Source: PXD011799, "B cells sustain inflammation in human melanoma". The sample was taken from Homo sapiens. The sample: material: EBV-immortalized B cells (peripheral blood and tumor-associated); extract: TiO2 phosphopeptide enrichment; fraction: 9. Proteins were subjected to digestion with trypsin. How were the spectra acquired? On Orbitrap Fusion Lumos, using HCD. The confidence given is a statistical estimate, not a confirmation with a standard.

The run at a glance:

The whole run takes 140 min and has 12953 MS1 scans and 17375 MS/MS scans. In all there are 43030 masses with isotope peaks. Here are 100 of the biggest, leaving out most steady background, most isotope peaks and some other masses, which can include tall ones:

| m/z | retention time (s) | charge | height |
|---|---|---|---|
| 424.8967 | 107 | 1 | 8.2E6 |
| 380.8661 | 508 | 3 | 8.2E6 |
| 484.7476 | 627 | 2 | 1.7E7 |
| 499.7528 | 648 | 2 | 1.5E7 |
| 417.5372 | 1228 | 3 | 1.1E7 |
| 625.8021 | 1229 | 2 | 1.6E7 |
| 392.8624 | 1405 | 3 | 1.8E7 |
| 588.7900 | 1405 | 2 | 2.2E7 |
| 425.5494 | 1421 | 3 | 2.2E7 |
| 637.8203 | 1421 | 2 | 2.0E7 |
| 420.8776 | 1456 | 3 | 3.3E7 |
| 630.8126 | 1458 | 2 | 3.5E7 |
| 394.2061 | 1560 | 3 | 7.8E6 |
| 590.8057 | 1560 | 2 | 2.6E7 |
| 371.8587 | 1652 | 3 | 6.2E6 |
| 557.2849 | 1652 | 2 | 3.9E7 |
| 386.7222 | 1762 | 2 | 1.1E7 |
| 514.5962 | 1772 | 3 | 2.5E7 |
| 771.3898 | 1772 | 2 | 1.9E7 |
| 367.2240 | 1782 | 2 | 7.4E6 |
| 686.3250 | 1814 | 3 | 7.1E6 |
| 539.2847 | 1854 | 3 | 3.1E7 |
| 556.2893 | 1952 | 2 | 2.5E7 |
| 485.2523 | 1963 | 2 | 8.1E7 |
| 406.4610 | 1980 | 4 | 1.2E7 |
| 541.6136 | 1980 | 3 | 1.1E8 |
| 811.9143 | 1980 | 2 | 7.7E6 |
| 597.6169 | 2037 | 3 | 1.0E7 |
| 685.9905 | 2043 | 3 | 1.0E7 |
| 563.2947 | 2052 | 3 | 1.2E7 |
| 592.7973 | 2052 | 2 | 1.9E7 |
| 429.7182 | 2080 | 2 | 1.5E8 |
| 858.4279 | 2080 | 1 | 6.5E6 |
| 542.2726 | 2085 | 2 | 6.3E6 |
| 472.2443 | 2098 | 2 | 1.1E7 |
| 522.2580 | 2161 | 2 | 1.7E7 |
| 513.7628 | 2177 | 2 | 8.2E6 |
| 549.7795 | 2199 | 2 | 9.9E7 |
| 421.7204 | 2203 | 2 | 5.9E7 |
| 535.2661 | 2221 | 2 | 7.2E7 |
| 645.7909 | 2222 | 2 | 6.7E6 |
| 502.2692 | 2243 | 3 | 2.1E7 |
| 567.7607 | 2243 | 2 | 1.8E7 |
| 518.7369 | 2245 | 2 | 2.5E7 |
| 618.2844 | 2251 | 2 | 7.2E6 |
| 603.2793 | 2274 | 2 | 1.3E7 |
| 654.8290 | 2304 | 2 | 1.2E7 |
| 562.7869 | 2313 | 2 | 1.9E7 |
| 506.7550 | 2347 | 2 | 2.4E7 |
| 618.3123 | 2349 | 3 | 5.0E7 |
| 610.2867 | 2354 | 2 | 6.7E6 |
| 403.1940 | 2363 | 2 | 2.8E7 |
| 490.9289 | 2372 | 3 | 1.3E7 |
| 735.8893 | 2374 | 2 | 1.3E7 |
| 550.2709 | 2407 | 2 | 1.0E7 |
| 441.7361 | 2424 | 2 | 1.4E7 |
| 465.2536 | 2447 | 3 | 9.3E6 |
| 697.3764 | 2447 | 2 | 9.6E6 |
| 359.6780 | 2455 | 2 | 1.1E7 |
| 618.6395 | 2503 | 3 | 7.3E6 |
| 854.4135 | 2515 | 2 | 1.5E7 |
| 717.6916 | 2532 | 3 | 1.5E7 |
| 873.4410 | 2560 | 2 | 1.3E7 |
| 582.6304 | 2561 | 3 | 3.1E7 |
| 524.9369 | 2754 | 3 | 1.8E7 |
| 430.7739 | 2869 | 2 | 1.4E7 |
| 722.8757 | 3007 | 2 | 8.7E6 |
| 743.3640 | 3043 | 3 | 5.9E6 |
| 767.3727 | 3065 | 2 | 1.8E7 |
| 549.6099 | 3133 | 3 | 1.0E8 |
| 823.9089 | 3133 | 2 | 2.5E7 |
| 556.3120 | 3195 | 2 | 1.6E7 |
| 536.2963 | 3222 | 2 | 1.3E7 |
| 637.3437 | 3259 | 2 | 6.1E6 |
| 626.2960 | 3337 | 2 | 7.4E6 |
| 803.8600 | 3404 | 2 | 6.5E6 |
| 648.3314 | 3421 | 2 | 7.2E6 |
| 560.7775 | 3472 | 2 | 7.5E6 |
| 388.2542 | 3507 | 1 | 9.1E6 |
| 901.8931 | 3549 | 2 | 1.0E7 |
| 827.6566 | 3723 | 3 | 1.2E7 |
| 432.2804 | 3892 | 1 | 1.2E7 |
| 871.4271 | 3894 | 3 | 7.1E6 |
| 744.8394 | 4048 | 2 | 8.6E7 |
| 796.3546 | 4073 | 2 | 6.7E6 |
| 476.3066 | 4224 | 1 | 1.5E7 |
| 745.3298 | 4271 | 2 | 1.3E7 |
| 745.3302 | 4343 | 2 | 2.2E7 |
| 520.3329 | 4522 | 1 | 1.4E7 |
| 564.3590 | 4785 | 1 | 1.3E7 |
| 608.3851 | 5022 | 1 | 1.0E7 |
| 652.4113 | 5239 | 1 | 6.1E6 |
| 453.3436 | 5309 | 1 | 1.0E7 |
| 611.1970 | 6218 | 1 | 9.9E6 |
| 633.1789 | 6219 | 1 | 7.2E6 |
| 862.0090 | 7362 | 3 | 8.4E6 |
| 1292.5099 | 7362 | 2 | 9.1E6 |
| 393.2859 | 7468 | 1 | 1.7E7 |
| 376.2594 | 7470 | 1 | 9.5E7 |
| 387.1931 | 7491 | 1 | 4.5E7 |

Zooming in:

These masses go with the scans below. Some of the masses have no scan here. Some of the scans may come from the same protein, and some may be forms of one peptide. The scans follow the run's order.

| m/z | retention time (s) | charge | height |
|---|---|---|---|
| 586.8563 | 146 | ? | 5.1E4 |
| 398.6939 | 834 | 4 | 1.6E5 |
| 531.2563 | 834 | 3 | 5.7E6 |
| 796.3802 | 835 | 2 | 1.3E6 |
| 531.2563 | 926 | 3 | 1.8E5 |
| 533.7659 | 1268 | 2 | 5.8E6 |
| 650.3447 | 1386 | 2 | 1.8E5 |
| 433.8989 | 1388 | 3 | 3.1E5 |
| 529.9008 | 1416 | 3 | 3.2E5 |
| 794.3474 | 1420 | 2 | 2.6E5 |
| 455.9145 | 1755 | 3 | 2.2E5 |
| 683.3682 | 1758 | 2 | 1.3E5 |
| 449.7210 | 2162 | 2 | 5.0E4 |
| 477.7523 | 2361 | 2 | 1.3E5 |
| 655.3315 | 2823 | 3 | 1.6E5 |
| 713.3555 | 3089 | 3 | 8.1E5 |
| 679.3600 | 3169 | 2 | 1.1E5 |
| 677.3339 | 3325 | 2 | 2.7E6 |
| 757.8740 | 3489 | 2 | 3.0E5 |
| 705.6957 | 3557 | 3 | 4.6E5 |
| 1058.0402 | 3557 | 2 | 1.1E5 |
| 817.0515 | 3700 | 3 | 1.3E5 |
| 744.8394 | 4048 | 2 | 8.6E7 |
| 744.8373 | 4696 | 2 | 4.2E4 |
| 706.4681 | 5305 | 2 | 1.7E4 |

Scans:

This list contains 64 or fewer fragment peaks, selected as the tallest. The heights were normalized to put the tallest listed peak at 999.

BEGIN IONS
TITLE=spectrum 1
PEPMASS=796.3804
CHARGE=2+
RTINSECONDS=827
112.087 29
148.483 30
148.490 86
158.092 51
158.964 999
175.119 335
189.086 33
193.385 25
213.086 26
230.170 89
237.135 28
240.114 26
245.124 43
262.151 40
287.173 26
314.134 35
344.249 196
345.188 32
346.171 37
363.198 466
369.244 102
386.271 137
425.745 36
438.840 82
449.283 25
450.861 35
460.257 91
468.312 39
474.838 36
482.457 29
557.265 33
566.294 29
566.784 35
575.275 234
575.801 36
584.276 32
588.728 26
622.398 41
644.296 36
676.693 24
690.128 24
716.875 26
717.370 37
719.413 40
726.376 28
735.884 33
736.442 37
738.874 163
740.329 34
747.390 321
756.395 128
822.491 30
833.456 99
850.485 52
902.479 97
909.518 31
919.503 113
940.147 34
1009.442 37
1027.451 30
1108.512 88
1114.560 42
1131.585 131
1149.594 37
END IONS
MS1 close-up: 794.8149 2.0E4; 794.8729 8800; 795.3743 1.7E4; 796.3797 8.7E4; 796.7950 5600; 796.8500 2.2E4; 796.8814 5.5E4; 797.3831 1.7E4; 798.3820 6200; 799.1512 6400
Best match: [TMT6plex]-RVHNNS[Phospho]PDTSR, 0.99
From: BUD13 homolog (BUD13, Q9BRD0)
Ions assigned: [(175.119, "y1 +R"), (262.151, "y2 +S"), (363.198, "y3 +T"), (575.275, "y5 +PD"), (386.271, "b1 +[TMT6plex]-R"), (622.398, "b3 +VH"), (736.442, "b4 +N"), (850.485, "b5 +N"), (425.745, "b5++"), (158.092, "y1-NH3"), (245.124, "y2-NH3"), (345.188, "y3-H2O"), (346.171, "y3-NH3"), (557.265, "y5-H2O"), (644.296, "y6-H3PO4"), (1009.442, "y9-H3PO4"), (1108.512, "y10-H3PO4"), (468.312, "b2-NH3"), (719.413, "b4-NH3"), (833.456, "b5-NH3"), (919.503, "b6-H3PO4"), (460.257, "b6-H3PO4++"), (1131.585, "b8-H3PO4"), (566.294, "b8-H3PO4++"), (822.491, "a5"), (747.390, "precursor-H3PO4++"), (189.086, "internal TS"), (213.086, "internal PD"), (237.135, "internal VH"), (314.134, "internal PDT"), (112.087, "immonium R-NH3"), (230.170, "whole tag")]

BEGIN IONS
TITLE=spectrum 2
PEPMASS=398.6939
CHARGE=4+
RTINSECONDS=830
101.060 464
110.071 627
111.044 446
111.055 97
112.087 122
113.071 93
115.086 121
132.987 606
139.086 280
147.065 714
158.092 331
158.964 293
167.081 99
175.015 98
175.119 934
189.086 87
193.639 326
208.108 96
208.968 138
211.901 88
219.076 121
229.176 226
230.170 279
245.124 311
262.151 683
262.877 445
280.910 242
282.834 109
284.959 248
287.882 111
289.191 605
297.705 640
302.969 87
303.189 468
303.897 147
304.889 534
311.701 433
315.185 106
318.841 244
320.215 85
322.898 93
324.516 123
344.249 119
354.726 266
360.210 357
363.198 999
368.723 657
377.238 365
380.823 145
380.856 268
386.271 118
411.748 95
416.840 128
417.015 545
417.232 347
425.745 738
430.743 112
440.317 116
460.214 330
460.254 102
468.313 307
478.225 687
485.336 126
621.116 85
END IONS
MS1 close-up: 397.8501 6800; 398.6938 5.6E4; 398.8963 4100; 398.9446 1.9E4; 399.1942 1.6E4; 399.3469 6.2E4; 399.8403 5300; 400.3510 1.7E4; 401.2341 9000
The same neutral mass as scan 1, at another charge and at about the same time. The peaks in common include scan 1's b1, b5++, y1, y2 and y3.
Best match: [TMT6plex]-RVHNNS[Phospho]PDTSR, 0.99
From: BUD13 homolog (BUD13, Q9BRD0)
Ions assigned: [(175.119, "y1 +R"), (262.151, "y2 +S"), (363.198, "y3 +T"), (478.225, "y4 +D"), (386.271, "b1 +[TMT6plex]-R"), (193.639, "b1++"), (485.336, "b2 +V"), (311.701, "b3++ +H"), (368.723, "b4++ +N"), (425.745, "b5++ +N"), (158.092, "y1-NH3"), (245.124, "y2-NH3"), (460.214, "y4-H2O"), (468.313, "b2-NH3"), (303.189, "b3-NH3++"), (360.210, "b4-NH3++"), (417.232, "b5-NH3++"), (460.254, "b6-H3PO4++"), (189.086, "internal TS"), (110.071, "immonium H"), (112.087, "immonium R-NH3"), (230.170, "whole tag")]

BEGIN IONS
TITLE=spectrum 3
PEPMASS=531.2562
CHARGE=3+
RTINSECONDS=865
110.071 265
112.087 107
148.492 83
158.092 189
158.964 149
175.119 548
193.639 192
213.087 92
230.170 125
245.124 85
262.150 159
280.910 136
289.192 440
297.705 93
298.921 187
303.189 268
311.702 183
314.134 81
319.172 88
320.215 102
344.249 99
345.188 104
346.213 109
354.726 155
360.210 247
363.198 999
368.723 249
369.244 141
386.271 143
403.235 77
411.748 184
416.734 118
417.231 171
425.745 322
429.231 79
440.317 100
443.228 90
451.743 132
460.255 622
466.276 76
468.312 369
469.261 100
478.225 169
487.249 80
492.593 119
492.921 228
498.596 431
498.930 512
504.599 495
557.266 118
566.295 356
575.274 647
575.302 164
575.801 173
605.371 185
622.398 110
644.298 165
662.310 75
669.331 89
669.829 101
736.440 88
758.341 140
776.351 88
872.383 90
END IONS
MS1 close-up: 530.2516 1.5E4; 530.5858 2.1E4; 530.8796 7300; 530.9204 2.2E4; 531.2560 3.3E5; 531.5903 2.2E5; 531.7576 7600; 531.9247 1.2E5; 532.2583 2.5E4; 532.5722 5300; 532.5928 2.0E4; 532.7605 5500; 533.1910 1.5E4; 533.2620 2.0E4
The same neutral mass as scan 2, in a different charge state. Shared peaks include scan 2's b1++, b3++, b4++, b5++, y1, y2, y3 and y4.
Best match: [TMT6plex]-RVHNNS[Phospho]PDTSR, 0.99
From: BUD13 homolog (BUD13, Q9BRD0)
Ions assigned: [(175.119, "y1 +R"), (262.150, "y2 +S"), (363.198, "y3 +T"), (478.225, "y4 +D"), (575.274, "y5 +P"), (386.271, "b1 +[TMT6plex]-R"), (193.639, "b1++"), (622.398, "b3 +VH"), (311.702, "b3++"), (736.440, "b4 +N"), (368.723, "b4++"), (425.745, "b5++ +N"), (158.092, "y1-NH3"), (245.124, "y2-NH3"), (345.188, "y3-H2O"), (557.266, "y5-H2O"), (644.298, "y6-H3PO4"), (758.341, "y7-H3PO4"), (872.383, "y8-H3PO4"), (468.312, "b2-NH3"), (605.371, "b3-NH3"), (303.189, "b3-NH3++"), (360.210, "b4-NH3++"), (417.231, "b5-NH3++"), (460.255, "b6-H3PO4++"), (566.295, "b8-H3PO4++"), (498.596, "precursor-H3PO4+++"), (213.087, "internal PD"), (314.134, "internal PDT"), (110.071, "immonium H"), (112.087, "immonium R-NH3"), (230.170, "whole tag"), (498.930, "precursor-H3PO4+++ 13C")]

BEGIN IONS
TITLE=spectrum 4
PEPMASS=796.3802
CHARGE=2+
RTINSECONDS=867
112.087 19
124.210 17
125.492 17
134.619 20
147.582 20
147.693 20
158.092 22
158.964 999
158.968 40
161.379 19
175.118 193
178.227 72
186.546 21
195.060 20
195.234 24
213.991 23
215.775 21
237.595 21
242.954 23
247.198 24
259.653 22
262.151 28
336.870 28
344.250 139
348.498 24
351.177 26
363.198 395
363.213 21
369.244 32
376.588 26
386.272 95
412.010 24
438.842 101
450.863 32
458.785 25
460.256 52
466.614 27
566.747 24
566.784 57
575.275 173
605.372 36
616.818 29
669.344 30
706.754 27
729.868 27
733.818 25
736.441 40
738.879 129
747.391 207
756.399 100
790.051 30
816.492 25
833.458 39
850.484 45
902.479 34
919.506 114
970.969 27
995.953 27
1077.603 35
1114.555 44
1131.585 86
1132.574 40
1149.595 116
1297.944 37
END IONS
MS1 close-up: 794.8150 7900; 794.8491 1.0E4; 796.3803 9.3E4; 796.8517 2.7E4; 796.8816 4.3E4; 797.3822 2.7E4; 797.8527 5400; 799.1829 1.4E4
Same precursor as scan 1. Recurring here: that scan's b1, b4, b5, y1, y2, y3 and y5.
Best match: [TMT6plex]-RVHNNS[Phospho]PDTSR, 0.99
From: BUD13 homolog (BUD13, Q9BRD0)
Ions assigned: [(175.118, "y1 +R"), (262.151, "y2 +S"), (363.198, "y3 +T"), (575.275, "y5 +PD"), (386.272, "b1 +[TMT6plex]-R"), (736.441, "b4 +VHN"), (850.484, "b5 +N"), (158.092, "y1-NH3"), (605.372, "b3-NH3"), (833.458, "b5-NH3"), (919.506, "b6-H3PO4"), (460.256, "b6-H3PO4++"), (1131.585, "b8-H3PO4"), (616.818, "b9-H3PO4++"), (747.391, "precursor-H3PO4++"), (351.177, "internal VHN"), (112.087, "immonium R-NH3")]

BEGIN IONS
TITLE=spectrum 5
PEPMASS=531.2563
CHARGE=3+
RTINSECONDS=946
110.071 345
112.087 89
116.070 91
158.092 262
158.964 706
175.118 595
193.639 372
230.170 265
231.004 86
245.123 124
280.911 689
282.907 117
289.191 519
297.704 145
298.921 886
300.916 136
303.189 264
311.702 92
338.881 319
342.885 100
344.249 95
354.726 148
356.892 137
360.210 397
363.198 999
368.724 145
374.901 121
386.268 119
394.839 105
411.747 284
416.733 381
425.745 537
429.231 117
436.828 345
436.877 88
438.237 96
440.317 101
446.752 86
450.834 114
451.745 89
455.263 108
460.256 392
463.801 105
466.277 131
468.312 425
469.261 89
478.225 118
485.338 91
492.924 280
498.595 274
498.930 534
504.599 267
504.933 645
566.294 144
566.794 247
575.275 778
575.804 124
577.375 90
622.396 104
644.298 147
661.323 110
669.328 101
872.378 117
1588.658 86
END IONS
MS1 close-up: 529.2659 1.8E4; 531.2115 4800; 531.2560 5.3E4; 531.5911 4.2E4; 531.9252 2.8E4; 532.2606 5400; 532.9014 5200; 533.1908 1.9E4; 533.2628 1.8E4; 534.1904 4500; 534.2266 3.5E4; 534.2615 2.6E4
The same precursor as scan 3. Shared peaks include that scan's b3, b3++, b4++, b5++, y1, y3, y4 and y5.
Best match: [TMT6plex]-RVHNNS[Phospho]PDTSR, 0.99
From: BUD13 homolog (BUD13, Q9BRD0)
Ions assigned: [(175.118, "y1 +R"), (363.198, "y3 +TS"), (478.225, "y4 +D"), (575.275, "y5 +P"), (386.268, "b1 +[TMT6plex]-R"), (193.639, "b1++"), (485.338, "b2 +V"), (622.396, "b3 +H"), (311.702, "b3++"), (368.724, "b4++ +N"), (425.745, "b5++ +N"), (158.092, "y1-NH3"), (245.123, "y2-NH3"), (644.298, "y6-H3PO4"), (872.378, "y8-H3PO4"), (468.312, "b2-NH3"), (303.189, "b3-NH3++"), (360.210, "b4-NH3++"), (460.256, "b6-H3PO4++"), (566.294, "b8-H3PO4++"), (498.595, "precursor-H3PO4+++"), (110.071, "immonium H"), (112.087, "immonium R-NH3"), (230.170, "whole tag")]

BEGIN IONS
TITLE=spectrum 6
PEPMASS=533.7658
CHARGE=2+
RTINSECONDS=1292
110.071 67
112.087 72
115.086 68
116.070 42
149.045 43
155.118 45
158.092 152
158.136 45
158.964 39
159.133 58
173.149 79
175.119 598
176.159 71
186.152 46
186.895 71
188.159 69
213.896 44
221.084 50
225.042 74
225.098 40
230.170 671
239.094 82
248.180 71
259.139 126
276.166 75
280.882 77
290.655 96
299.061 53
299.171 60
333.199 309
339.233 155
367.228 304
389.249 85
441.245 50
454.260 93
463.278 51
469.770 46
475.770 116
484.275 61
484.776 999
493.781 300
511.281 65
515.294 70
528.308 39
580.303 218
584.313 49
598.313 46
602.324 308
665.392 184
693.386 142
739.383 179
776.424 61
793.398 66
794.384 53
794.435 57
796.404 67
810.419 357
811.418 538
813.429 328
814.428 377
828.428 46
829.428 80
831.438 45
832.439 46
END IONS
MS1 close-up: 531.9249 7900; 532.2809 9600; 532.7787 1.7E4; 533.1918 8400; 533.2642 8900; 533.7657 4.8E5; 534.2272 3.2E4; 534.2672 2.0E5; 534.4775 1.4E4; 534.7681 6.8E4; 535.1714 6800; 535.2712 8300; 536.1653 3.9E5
Best match: [TMT6plex]-HSGS[Phospho]LTR, 0.65
From: Phospholipid-transporting ATPase IH (ATP11A, P98196), if the peptide is right
Ions assigned: [(175.119, "y1 +R"), (276.166, "y2 +T"), (389.249, "y3 +L"), (367.228, "b1 +[TMT6plex]-H"), (454.260, "b2 +S"), (511.281, "b3 +G"), (158.092, "y1-NH3"), (259.139, "y2-NH3"), (515.294, "y5-H3PO4"), (602.324, "y6-H3PO4"), (580.303, "b4-H3PO4"), (290.655, "b4-H3PO4++"), (693.386, "b5-H3PO4"), (794.435, "b6-H3PO4"), (339.233, "a1"), (484.776, "precursor-H3PO4++"), (110.071, "immonium H"), (112.087, "immonium R-NH3"), (230.170, "whole tag")]

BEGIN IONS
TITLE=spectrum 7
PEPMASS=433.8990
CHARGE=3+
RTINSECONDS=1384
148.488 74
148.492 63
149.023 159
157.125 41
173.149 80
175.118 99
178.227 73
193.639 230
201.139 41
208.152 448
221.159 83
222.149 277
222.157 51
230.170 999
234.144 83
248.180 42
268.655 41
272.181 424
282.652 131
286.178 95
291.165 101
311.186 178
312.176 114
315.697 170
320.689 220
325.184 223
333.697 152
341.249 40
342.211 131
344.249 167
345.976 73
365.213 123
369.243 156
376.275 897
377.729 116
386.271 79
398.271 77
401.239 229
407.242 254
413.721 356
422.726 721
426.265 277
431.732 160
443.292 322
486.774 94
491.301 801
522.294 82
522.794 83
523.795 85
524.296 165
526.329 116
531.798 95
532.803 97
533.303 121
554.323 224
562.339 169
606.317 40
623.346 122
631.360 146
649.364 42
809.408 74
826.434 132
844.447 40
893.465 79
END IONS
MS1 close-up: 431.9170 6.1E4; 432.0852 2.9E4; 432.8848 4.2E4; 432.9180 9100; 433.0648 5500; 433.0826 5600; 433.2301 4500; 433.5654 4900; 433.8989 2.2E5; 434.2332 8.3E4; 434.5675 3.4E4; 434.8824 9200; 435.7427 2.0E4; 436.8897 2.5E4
Best match: [TMT6plex]-RGQS[Phospho]ADK[TMT6plex], 0.99
From: Microtubule-associated serine/threonine-protein kinase 3 (MAST3, O60307)
Ions assigned: [(376.275, "y1 +K[TMT6plex]"), (491.301, "y2 +D"), (562.339, "y3 +A"), (386.271, "b1 +[TMT6plex]-R"), (193.639, "b1++"), (443.292, "b2 +G"), (222.149, "b2++"), (286.178, "b3++ +Q"), (631.360, "y4-H3PO4"), (426.265, "b2-NH3"), (554.323, "b3-NH3"), (320.689, "b4-H3PO4++"), (826.434, "b6-H3PO4"), (413.721, "b6-H3PO4++"), (401.239, "precursor-H3PO4+++"), (230.170, "whole tag")]

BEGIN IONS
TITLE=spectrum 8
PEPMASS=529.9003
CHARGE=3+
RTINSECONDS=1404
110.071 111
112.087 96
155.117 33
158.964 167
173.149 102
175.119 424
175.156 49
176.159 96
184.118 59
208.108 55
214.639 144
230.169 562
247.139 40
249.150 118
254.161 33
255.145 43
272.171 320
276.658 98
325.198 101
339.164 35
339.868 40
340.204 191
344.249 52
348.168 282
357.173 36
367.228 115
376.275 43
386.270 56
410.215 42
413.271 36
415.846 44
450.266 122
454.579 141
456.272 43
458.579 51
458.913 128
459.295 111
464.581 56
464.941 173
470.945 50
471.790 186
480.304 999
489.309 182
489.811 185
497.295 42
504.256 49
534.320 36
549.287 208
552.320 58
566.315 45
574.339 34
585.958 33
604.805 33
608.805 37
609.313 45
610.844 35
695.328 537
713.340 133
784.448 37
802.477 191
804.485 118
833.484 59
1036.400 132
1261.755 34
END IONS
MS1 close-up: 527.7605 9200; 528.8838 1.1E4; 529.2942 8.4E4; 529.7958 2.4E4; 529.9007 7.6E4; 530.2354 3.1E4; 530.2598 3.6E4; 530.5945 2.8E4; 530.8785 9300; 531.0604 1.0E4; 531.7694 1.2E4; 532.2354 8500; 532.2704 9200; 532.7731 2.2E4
Best match: [TMT6plex]-HGSSDIS[Phospho]S[Phospho]PRR, 0.90
From: BUD13 homolog (BUD13, Q9BRD0)
Ions assigned: [(175.119, "y1 +R"), (214.639, "y3++ +PR"), (367.228, "b1 +[TMT6plex]-H"), (184.118, "b1++"), (713.340, "b5"), (357.173, "b5++"), (497.295, "y4-H3PO4"), (249.150, "y4-H3PO4++"), (247.139, "b3-H2O++"), (695.328, "b5-H2O"), (348.168, "b5-H2O++"), (110.071, "immonium H"), (112.087, "immonium R-NH3"), (230.169, "whole tag")]

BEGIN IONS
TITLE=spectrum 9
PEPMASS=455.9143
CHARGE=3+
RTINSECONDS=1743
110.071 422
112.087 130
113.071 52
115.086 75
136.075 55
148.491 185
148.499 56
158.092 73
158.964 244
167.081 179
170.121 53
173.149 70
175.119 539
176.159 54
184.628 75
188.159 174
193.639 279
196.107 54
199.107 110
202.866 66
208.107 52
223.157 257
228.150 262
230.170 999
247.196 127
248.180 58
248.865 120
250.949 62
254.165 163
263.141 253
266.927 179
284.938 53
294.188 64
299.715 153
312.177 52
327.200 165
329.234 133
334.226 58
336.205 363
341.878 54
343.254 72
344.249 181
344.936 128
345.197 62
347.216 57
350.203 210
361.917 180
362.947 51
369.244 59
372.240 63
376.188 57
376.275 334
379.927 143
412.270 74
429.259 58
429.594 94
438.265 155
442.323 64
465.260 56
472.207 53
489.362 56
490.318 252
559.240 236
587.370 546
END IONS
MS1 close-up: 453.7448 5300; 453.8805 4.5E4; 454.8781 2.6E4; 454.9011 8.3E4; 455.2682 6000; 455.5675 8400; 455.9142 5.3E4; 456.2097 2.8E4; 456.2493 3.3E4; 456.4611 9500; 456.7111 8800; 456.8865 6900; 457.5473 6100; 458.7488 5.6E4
Best match: [TMT6plex]-RS[Phospho]PEPNK[TMT6plex], 0.95
From: Nuclear receptor corepressor 2 (NCOR2, Q9Y618)
Ions assigned: [(376.275, "y1 +K[TMT6plex]"), (490.318, "y2 +N"), (587.370, "y3 +P"), (294.188, "y3++"), (193.639, "b1++ +[TMT6plex]-R"), (228.150, "b2-H3PO4++"), (112.087, "immonium R-NH3"), (230.170, "whole tag")]

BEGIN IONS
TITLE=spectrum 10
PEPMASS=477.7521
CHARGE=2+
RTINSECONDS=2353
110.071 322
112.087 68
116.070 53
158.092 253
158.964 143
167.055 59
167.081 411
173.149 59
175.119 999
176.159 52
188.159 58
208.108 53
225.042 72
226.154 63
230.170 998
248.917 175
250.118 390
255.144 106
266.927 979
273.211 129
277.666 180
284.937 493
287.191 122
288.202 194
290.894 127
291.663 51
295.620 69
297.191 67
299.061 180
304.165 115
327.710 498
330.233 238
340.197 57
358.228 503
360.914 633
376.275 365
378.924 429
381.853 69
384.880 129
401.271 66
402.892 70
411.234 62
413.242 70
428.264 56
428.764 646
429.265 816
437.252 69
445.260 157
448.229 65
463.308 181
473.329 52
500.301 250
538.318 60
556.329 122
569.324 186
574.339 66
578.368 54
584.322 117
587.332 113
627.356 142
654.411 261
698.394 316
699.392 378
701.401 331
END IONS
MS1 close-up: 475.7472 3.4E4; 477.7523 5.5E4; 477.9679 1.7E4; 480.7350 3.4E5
Best match: [TMT6plex]-GAAAS[Phospho]LR, 0.99
From: Probable E3 ubiquitin-protein ligase IRF2BPL (IRF2BPL, Q9H1B7)
Ions assigned: [(175.119, "y1 +R"), (288.202, "y2 +L"), (287.191, "b1 +[TMT6plex]-G"), (358.228, "b2 +A"), (429.265, "b3 +A"), (500.301, "b4 +A"), (158.092, "y1-NH3"), (428.264, "y4-H3PO4"), (569.324, "b5-H3PO4"), (330.233, "a2"), (401.271, "a3"), (428.764, "precursor-H3PO4++"), (112.087, "immonium R-NH3"), (230.170, "whole tag")]

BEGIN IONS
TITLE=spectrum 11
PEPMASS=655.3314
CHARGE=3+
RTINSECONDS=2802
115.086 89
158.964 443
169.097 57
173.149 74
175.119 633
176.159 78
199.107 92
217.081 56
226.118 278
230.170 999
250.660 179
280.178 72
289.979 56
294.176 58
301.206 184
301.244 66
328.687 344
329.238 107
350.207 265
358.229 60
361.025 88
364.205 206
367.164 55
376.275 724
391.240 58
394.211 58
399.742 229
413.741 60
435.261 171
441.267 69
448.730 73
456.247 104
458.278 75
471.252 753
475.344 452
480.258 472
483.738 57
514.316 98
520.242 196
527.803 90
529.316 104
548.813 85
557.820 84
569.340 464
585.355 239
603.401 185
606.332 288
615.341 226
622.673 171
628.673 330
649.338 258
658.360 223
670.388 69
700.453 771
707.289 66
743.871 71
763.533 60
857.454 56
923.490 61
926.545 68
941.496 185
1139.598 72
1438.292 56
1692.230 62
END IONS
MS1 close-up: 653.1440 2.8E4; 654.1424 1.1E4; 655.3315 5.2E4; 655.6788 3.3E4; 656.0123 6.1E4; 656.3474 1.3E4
Best match: [TMT6plex]-VEAEAGGS[Phospho]GARTPPLSR, 0.75; [TMT6plex]-VEAEAGGSGART[Phospho]PPLSR, 0.25
From: TSC22 domain family protein 4 (TSC22D4, Q9Y3Q8)
Ions assigned, taking the likeliest candidate: [(175.119, "y1 +R"), (569.340, "y5"), (670.388, "y6 +T"), (329.238, "b1 +[TMT6plex]-V"), (458.278, "b2 +E"), (529.316, "b3 +A"), (658.360, "b4 +E"), (301.244, "a1"), (622.673, "precursor-H3PO4+++"), (230.170, "whole tag")]

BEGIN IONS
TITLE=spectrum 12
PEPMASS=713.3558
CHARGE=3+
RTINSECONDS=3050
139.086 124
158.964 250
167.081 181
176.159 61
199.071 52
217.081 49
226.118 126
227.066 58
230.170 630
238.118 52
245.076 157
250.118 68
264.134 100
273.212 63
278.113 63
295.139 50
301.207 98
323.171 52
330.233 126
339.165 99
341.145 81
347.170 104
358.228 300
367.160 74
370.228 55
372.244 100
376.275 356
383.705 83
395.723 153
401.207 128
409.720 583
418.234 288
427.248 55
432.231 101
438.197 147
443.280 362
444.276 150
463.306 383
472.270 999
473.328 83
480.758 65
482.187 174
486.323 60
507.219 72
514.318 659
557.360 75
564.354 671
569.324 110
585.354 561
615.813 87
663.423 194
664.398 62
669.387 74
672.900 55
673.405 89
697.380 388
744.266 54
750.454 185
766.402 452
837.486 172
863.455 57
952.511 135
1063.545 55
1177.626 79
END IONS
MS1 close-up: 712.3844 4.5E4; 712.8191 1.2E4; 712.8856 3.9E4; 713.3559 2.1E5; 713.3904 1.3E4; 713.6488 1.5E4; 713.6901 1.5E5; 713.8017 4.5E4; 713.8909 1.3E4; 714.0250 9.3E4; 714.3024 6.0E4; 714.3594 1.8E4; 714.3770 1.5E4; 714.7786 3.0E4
Best match: [TMT6plex]-QNPQS[Phospho]PPQDSSVTSK[TMT6plex], 0.99
From: Protein deacetylase HDAC6 (HDAC6, Q9UBN7)
Ions assigned: [(376.275, "y1 +K[TMT6plex]"), (463.306, "y2 +S"), (564.354, "y3 +T"), (663.423, "y4 +V"), (750.454, "y5 +S"), (837.486, "y6 +S"), (952.511, "y7 +D"), (1177.626, "y9 +PQ"), (358.228, "b1 +[TMT6plex]-Q"), (472.270, "b2 +N"), (569.324, "b3 +P"), (697.380, "b4 +Q"), (1063.545, "y8-NH3"), (766.402, "b5-H3PO4"), (863.455, "b6-H3PO4"), (330.233, "a1"), (444.276, "a2"), (669.387, "a4"), (226.118, "internal PQ"), (323.171, "internal PPQ"), (341.145, "internal PQD"), (438.197, "internal PPQD"), (230.170, "whole tag")]

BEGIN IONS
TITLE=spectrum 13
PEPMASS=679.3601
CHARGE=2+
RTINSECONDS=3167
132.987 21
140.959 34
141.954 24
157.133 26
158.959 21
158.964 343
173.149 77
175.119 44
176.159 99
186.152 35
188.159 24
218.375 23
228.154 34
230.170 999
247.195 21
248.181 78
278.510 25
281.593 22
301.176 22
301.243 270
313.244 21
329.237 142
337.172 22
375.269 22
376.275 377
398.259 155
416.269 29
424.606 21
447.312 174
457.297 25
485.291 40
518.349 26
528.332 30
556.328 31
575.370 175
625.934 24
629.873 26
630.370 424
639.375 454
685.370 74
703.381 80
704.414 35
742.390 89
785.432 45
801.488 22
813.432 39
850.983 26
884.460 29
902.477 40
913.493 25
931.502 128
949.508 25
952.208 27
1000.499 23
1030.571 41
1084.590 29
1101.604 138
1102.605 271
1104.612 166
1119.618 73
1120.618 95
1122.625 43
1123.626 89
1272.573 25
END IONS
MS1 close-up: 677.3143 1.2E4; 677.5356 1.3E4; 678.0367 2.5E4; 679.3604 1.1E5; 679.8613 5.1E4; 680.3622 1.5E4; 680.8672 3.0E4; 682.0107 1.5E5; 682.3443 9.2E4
Best match: [TMT6plex]-VSS[Phospho]AEGAAK[TMT6plex], 0.85; [TMT6plex]-VS[Phospho]SAEGAAK[TMT6plex], 0.15
From: Non-histone chromosomal protein HMG-14 (HMGN1, P05114)
Ions assigned, taking the likeliest candidate: [(376.275, "y1 +K[TMT6plex]"), (447.312, "y2 +A"), (518.349, "y3 +A"), (575.370, "y4 +G"), (704.414, "y5 +E"), (329.237, "b1 +[TMT6plex]-V"), (416.269, "b2 +S"), (931.502, "y8-H3PO4"), (398.259, "b2-H2O"), (485.291, "b3-H3PO4"), (556.328, "b4-H3PO4"), (685.370, "b5-H3PO4"), (742.390, "b6-H3PO4"), (813.432, "b7-H3PO4"), (884.460, "b8-H3PO4"), (301.243, "a1"), (630.370, "precursor-H3PO4++"), (230.170, "whole tag")]

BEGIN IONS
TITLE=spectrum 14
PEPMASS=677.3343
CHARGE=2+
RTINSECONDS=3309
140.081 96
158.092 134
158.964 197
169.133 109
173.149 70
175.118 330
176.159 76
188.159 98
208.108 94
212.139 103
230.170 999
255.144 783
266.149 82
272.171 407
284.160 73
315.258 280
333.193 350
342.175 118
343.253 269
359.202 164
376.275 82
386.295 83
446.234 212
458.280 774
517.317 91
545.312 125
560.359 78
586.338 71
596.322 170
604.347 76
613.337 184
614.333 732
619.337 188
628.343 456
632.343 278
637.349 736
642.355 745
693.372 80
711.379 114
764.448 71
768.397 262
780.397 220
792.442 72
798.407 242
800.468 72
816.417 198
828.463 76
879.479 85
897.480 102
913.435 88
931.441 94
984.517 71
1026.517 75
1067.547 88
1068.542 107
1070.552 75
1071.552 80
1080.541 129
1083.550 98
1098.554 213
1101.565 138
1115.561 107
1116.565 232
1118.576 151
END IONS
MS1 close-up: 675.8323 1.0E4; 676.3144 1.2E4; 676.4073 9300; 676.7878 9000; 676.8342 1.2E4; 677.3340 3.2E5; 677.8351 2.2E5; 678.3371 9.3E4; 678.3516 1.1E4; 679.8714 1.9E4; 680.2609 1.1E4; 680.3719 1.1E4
Best match: [TMT6plex]-LDSS[Phospho]PVSSPR, 0.55; [TMT6plex]-LDSSPVS[Phospho]SPR, 0.40
From: Zinc finger C3H1 domain-containing protein (ZFC3H1, O60293)
Ions assigned, taking the likeliest candidate: [(175.118, "y1 +R"), (272.171, "y2 +P"), (359.202, "y3 +S"), (446.234, "y4 +S"), (642.355, "y6 +PV"), (343.253, "b1 +[TMT6plex]-L"), (458.280, "b2 +D"), (545.312, "b3 +S"), (158.092, "y1-NH3"), (255.144, "y2-NH3"), (342.175, "y3-NH3"), (798.407, "y8-H3PO4"), (913.435, "y9-H3PO4"), (614.333, "b4-H3PO4"), (711.379, "b5-H3PO4"), (897.480, "b7-H3PO4"), (984.517, "b8-H3PO4"), (315.258, "a1"), (517.317, "a3"), (628.343, "precursor-H3PO4++"), (266.149, "internal PVS-H2O"), (284.160, "internal PVS"), (230.170, "whole tag")]

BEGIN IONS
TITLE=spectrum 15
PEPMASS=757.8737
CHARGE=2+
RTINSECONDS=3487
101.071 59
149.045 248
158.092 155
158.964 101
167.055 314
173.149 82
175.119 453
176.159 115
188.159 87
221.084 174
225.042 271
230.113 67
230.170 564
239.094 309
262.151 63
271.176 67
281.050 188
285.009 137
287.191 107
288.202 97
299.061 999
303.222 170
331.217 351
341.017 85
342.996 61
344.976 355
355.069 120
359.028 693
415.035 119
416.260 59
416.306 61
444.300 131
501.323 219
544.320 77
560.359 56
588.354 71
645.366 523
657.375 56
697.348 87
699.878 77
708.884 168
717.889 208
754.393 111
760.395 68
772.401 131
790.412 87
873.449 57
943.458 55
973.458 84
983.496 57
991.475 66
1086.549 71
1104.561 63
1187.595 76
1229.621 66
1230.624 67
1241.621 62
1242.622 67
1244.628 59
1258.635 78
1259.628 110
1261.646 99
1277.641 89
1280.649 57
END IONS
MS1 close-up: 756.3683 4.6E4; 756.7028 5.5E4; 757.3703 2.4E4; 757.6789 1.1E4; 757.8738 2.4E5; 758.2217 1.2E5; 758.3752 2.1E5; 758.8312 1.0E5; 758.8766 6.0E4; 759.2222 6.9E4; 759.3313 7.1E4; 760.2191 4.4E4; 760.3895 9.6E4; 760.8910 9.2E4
Best match: [TMT6plex]-TLGSS[Phospho]DTQQLR, 0.95
From: BUD13 homolog (BUD13, Q9BRD0)
Ions assigned: [(175.119, "y1 +R"), (288.202, "y2 +L"), (416.260, "y3 +Q"), (544.320, "y4 +Q"), (645.366, "y5 +T"), (760.395, "y6 +D"), (331.217, "b1 +[TMT6plex]-T"), (444.300, "b2 +L"), (501.323, "b3 +G"), (588.354, "b4 +S"), (158.092, "y1-NH3"), (271.176, "y2-NH3"), (973.458, "y9-H3PO4"), (1086.549, "y10-H3PO4"), (657.375, "b5-H3PO4"), (772.401, "b6-H3PO4"), (873.449, "b7-H3PO4"), (303.222, "a1"), (416.306, "a2"), (560.359, "a4"), (708.884, "precursor-H3PO4++"), (101.071, "immonium Q"), (230.170, "whole tag")]

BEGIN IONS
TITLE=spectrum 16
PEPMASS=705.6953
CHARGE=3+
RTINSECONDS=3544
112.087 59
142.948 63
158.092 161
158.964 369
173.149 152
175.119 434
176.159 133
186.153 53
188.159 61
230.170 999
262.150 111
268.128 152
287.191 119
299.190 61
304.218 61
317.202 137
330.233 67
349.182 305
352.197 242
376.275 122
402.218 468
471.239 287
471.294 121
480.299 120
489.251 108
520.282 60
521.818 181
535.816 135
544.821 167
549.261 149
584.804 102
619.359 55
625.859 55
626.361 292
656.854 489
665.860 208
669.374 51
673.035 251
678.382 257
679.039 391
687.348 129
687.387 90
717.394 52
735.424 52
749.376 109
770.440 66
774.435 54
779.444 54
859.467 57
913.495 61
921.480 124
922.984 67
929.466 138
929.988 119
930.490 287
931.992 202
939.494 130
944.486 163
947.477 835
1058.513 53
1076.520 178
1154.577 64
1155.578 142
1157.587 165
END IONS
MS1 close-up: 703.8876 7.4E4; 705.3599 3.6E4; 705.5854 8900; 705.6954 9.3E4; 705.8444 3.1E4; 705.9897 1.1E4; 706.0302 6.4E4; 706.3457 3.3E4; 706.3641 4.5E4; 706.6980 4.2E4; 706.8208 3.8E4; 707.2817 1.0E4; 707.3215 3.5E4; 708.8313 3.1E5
Best match: [TMT6plex]-GDS[Phospho]LK[TMT6plex]EPTSIAESSR, 0.99
From: Palmitoyltransferase ZDHHC5 (ZDHHC5, Q9C0B5)
Ions assigned: [(175.119, "y1 +R"), (262.150, "y2 +S"), (349.182, "y3 +S"), (549.261, "y5 +AE"), (749.376, "y7 +SI"), (947.477, "y9 +PT"), (1076.520, "y10 +E"), (717.394, "y11++ +K[TMT6plex]"), (287.191, "b1 +[TMT6plex]-G"), (402.218, "b2 +D"), (520.282, "b5++ +S[Phospho]LK[TMT6plex]"), (584.804, "b6++ +E"), (158.092, "y1-NH3"), (929.466, "y9-H2O"), (1058.513, "y10-H2O"), (471.239, "b3-H3PO4"), (471.294, "b5-H3PO4++"), (535.816, "b6-H3PO4++"), (678.382, "b9-H3PO4++"), (770.440, "b11-H3PO4++"), (673.035, "precursor-H3PO4+++"), (112.087, "immonium R-NH3"), (230.170, "whole tag")]

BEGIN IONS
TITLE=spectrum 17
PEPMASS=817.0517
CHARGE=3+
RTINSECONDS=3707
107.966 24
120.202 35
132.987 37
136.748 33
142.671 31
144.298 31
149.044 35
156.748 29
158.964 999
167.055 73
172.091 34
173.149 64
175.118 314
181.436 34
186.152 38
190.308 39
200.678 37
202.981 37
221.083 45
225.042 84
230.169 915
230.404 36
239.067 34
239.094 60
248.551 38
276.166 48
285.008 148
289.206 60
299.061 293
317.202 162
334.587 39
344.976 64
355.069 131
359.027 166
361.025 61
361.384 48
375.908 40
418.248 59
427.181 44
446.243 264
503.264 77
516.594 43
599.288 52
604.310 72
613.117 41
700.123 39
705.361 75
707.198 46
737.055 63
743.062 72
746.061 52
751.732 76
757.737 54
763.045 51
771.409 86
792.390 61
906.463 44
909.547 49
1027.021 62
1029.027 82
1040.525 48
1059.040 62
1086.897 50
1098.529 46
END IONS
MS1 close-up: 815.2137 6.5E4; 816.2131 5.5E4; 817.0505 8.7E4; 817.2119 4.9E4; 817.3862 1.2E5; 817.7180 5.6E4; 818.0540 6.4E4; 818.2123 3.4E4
Best match: [TMT6plex]-SEGTTSTS[Phospho]YK[TMT6plex]S[Phospho]LANQTR, 0.35; [TMT6plex]-SEGTTSTSY[Phospho]K[TMT6plex]S[Phospho]LANQTR, 0.20; [TMT6plex]-SEGTTST[Phospho]SYK[TMT6plex]S[Phospho]LANQTR, 0.15; [TMT6plex]-SEGTTSTS[Phospho]Y[Phospho]K[TMT6plex]SLANQTR, 0.05
From: Palmitoyltransferase ZDHHC5 (ZDHHC5, Q9C0B5), if the peptide is right
Ions assigned, taking the likeliest candidate: [(175.118, "y1 +R"), (276.166, "y2 +T"), (317.202, "b1 +[TMT6plex]-S"), (446.243, "b2 +E"), (503.264, "b3 +G"), (604.310, "b4 +T"), (705.361, "b5 +T"), (792.390, "b6 +S"), (771.409, "y7-H3PO4"), (289.206, "a1"), (418.248, "a2"), (230.169, "whole tag")]

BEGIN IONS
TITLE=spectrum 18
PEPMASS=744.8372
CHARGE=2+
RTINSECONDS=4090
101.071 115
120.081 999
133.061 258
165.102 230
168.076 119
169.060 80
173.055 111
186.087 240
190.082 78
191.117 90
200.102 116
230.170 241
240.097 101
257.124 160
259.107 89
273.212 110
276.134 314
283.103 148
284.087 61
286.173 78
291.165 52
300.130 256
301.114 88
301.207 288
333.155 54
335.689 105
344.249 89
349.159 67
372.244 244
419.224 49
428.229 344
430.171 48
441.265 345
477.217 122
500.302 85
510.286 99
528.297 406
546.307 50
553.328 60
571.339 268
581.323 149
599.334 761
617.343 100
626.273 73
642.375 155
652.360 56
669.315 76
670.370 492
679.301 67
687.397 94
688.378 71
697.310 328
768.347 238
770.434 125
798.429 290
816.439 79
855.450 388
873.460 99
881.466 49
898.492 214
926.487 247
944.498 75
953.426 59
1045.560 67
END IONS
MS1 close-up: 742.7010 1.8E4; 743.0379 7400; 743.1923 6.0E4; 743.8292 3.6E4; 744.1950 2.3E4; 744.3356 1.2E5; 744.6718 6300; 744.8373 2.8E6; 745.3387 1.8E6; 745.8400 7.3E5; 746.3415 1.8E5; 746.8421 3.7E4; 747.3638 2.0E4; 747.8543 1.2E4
Best match: [TMT6plex]-AAS[Phospho]SAAQGAFQGN, 0.98
From: Secretory carrier-associated membrane protein 2 (SCAMP2, O15127)
Ions assigned: [(133.061, "y1 +N"), (190.082, "y2 +G"), (301.207, "b1 +[TMT6plex]-A"), (372.244, "b2 +A"), (626.273, "b4 +S[Phospho]S"), (697.310, "b5 +A"), (768.347, "b6 +A"), (953.426, "b8 +QG"), (173.055, "y2-NH3"), (300.130, "y3-H2O"), (301.114, "y3-NH3"), (441.265, "b3-H3PO4"), (528.297, "b4-H3PO4"), (599.334, "b5-H3PO4"), (679.301, "b5-H2O"), (670.370, "b6-H3PO4"), (798.429, "b7-H3PO4"), (855.450, "b8-H3PO4"), (926.487, "b9-H3PO4"), (273.212, "a1"), (344.249, "a2"), (669.315, "a5"), (186.087, "internal QG"), (200.102, "internal AQ"), (257.124, "internal AQG"), (276.134, "internal FQ"), (333.155, "internal FQG"), (101.071, "immonium Q"), (120.081, "immonium F"), (230.170, "whole tag")]

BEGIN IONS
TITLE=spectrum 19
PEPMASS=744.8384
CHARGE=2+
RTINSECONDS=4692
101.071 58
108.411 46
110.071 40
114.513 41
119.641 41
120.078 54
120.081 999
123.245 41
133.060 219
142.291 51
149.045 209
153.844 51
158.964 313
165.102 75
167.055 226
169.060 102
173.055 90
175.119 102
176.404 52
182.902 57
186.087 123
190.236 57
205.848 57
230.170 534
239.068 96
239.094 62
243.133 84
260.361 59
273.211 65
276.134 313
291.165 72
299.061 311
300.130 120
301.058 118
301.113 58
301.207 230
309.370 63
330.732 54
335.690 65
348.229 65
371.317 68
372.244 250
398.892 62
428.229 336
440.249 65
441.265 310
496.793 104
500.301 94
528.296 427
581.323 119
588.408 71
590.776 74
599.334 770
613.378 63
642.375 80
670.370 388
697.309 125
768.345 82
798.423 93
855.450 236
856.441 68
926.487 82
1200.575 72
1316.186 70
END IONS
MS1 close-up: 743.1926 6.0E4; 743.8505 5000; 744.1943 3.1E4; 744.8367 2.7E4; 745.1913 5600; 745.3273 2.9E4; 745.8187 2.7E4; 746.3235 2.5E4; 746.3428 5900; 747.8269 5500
Same precursor as scan 18, but 10 min later. Recurring here: scan 18's b1, b2, b5, b6 and y1.
Best match: [TMT6plex]-AAS[Phospho]SAAQGAFQGN, 0.90; [TMT6plex]-AASS[Phospho]AAQGAFQGN, 0.10
From: Secretory carrier-associated membrane protein 2 (SCAMP2, O15127)
Ions assigned, taking the likeliest candidate: [(133.060, "y1 +N"), (301.207, "b1 +[TMT6plex]-A"), (372.244, "b2 +A"), (697.309, "b5 +S[Phospho]SA"), (768.345, "b6 +A"), (173.055, "y2-NH3"), (300.130, "y3-H2O"), (301.113, "y3-NH3"), (441.265, "b3-H3PO4"), (528.296, "b4-H3PO4"), (599.334, "b5-H3PO4"), (670.370, "b6-H3PO4"), (798.423, "b7-H3PO4"), (855.450, "b8-H3PO4"), (926.487, "b9-H3PO4"), (273.211, "a1"), (186.087, "internal QG"), (276.134, "internal FQ"), (101.071, "immonium Q"), (120.081, "immonium F"), (230.170, "whole tag")]

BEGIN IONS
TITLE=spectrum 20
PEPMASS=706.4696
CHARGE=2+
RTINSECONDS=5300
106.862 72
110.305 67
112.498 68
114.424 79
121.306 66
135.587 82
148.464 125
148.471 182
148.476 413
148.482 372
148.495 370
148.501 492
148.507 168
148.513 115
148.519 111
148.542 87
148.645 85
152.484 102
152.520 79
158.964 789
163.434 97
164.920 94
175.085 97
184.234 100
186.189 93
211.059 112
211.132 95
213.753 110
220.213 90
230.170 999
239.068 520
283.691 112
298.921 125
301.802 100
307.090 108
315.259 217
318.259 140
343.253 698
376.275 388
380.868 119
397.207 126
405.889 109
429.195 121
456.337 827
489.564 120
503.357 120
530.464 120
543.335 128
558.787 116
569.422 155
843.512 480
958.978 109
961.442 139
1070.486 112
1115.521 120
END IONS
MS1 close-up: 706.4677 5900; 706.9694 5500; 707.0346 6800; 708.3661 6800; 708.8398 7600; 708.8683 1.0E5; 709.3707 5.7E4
Best match: [TMT6plex]-LILYFK[TMT6plex]R as its M+1 isotope, 0.40
From: Nuclear receptor corepressor 2 (NCOR2, Q9Y618), if the peptide is right
Ions assigned: [(343.253, "b1 +[TMT6plex]-L"), (456.337, "b2 +I"), (569.422, "b3 +L"), (315.259, "a1"), (230.170, "whole tag")]

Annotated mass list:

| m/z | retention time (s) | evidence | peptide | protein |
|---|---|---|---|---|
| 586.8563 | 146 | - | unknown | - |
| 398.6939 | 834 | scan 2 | [TMT6plex]-RVHNNS[Phospho]PDTSR | BUD13 |
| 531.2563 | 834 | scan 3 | [TMT6plex]-RVHNNS[Phospho]PDTSR | BUD13 |
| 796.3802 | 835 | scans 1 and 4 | [TMT6plex]-RVHNNS[Phospho]PDTSR | BUD13 |
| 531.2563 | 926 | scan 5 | [TMT6plex]-RVHNNS[Phospho]PDTSR | BUD13 |
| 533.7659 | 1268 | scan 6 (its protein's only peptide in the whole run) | [TMT6plex]-HSGS[Phospho]LTR (uncertain) | ATP11A, if the peptide is right (rests on one peptide) |
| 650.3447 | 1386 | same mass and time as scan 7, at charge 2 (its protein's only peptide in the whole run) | [TMT6plex]-RGQS[Phospho]ADK[TMT6plex] | MAST3 (rests on one peptide) |
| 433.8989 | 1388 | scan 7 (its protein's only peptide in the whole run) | [TMT6plex]-RGQS[Phospho]ADK[TMT6plex] | MAST3 (rests on one peptide) |
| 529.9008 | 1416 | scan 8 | [TMT6plex]-HGSSDIS[Phospho]S[Phospho]PRR | BUD13 |
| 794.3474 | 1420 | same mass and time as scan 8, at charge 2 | [TMT6plex]-HGSSDIS[Phospho]S[Phospho]PRR | BUD13 |
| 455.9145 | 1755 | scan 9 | [TMT6plex]-RS[Phospho]PEPNK[TMT6plex] | NCOR2 |
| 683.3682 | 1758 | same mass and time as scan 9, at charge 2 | [TMT6plex]-RS[Phospho]PEPNK[TMT6plex] | NCOR2 |
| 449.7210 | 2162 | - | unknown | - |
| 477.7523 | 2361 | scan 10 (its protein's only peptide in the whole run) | [TMT6plex]-GAAAS[Phospho]LR | IRF2BPL (rests on one peptide) |
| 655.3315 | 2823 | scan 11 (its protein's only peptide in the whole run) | [TMT6plex]-VEAEAGGS[Phospho]GARTPPLSR (site uncertain) | TSC22D4 (rests on one peptide) |
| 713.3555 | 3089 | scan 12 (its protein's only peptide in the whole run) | [TMT6plex]-QNPQS[Phospho]PPQDSSVTSK[TMT6plex] | HDAC6 (rests on one peptide) |
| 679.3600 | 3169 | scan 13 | [TMT6plex]-VSS[Phospho]AEGAAK[TMT6plex] (site uncertain) | HMGN1 |
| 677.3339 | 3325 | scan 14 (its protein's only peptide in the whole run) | [TMT6plex]-LDSS[Phospho]PVSSPR (site uncertain) | ZFC3H1 (rests on one peptide) |
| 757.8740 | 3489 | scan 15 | [TMT6plex]-TLGSS[Phospho]DTQQLR | BUD13 |
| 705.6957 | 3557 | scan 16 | [TMT6plex]-GDS[Phospho]LK[TMT6plex]EPTSIAESSR | ZDHHC5 |
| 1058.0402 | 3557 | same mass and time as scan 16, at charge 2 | [TMT6plex]-GDS[Phospho]LK[TMT6plex]EPTSIAESSR | ZDHHC5 |
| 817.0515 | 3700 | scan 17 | [TMT6plex]-SEGTTSTS[Phospho]YK[TMT6plex]S[Phospho]LANQTR (only a guess) | ZDHHC5, if the peptide is right |
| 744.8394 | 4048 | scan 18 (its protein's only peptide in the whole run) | [TMT6plex]-AAS[Phospho]SAAQGAFQGN | SCAMP2 (rests on one peptide) |
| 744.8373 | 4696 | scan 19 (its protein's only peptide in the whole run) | [TMT6plex]-AAS[Phospho]SAAQGAFQGN (site uncertain) | SCAMP2 (rests on one peptide) |
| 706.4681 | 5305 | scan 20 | [TMT6plex]-LILYFK[TMT6plex]R as its M+1 isotope (only a guess) | NCOR2, if the peptide is right |

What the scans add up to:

- Scans 1, 2, 3, 4, 5, 8 and 15: 3 peptides of BUD13 homolog (BUD13, Q9BRD0). These scans cover residues 233-253 and 255-265 of its 619 residues.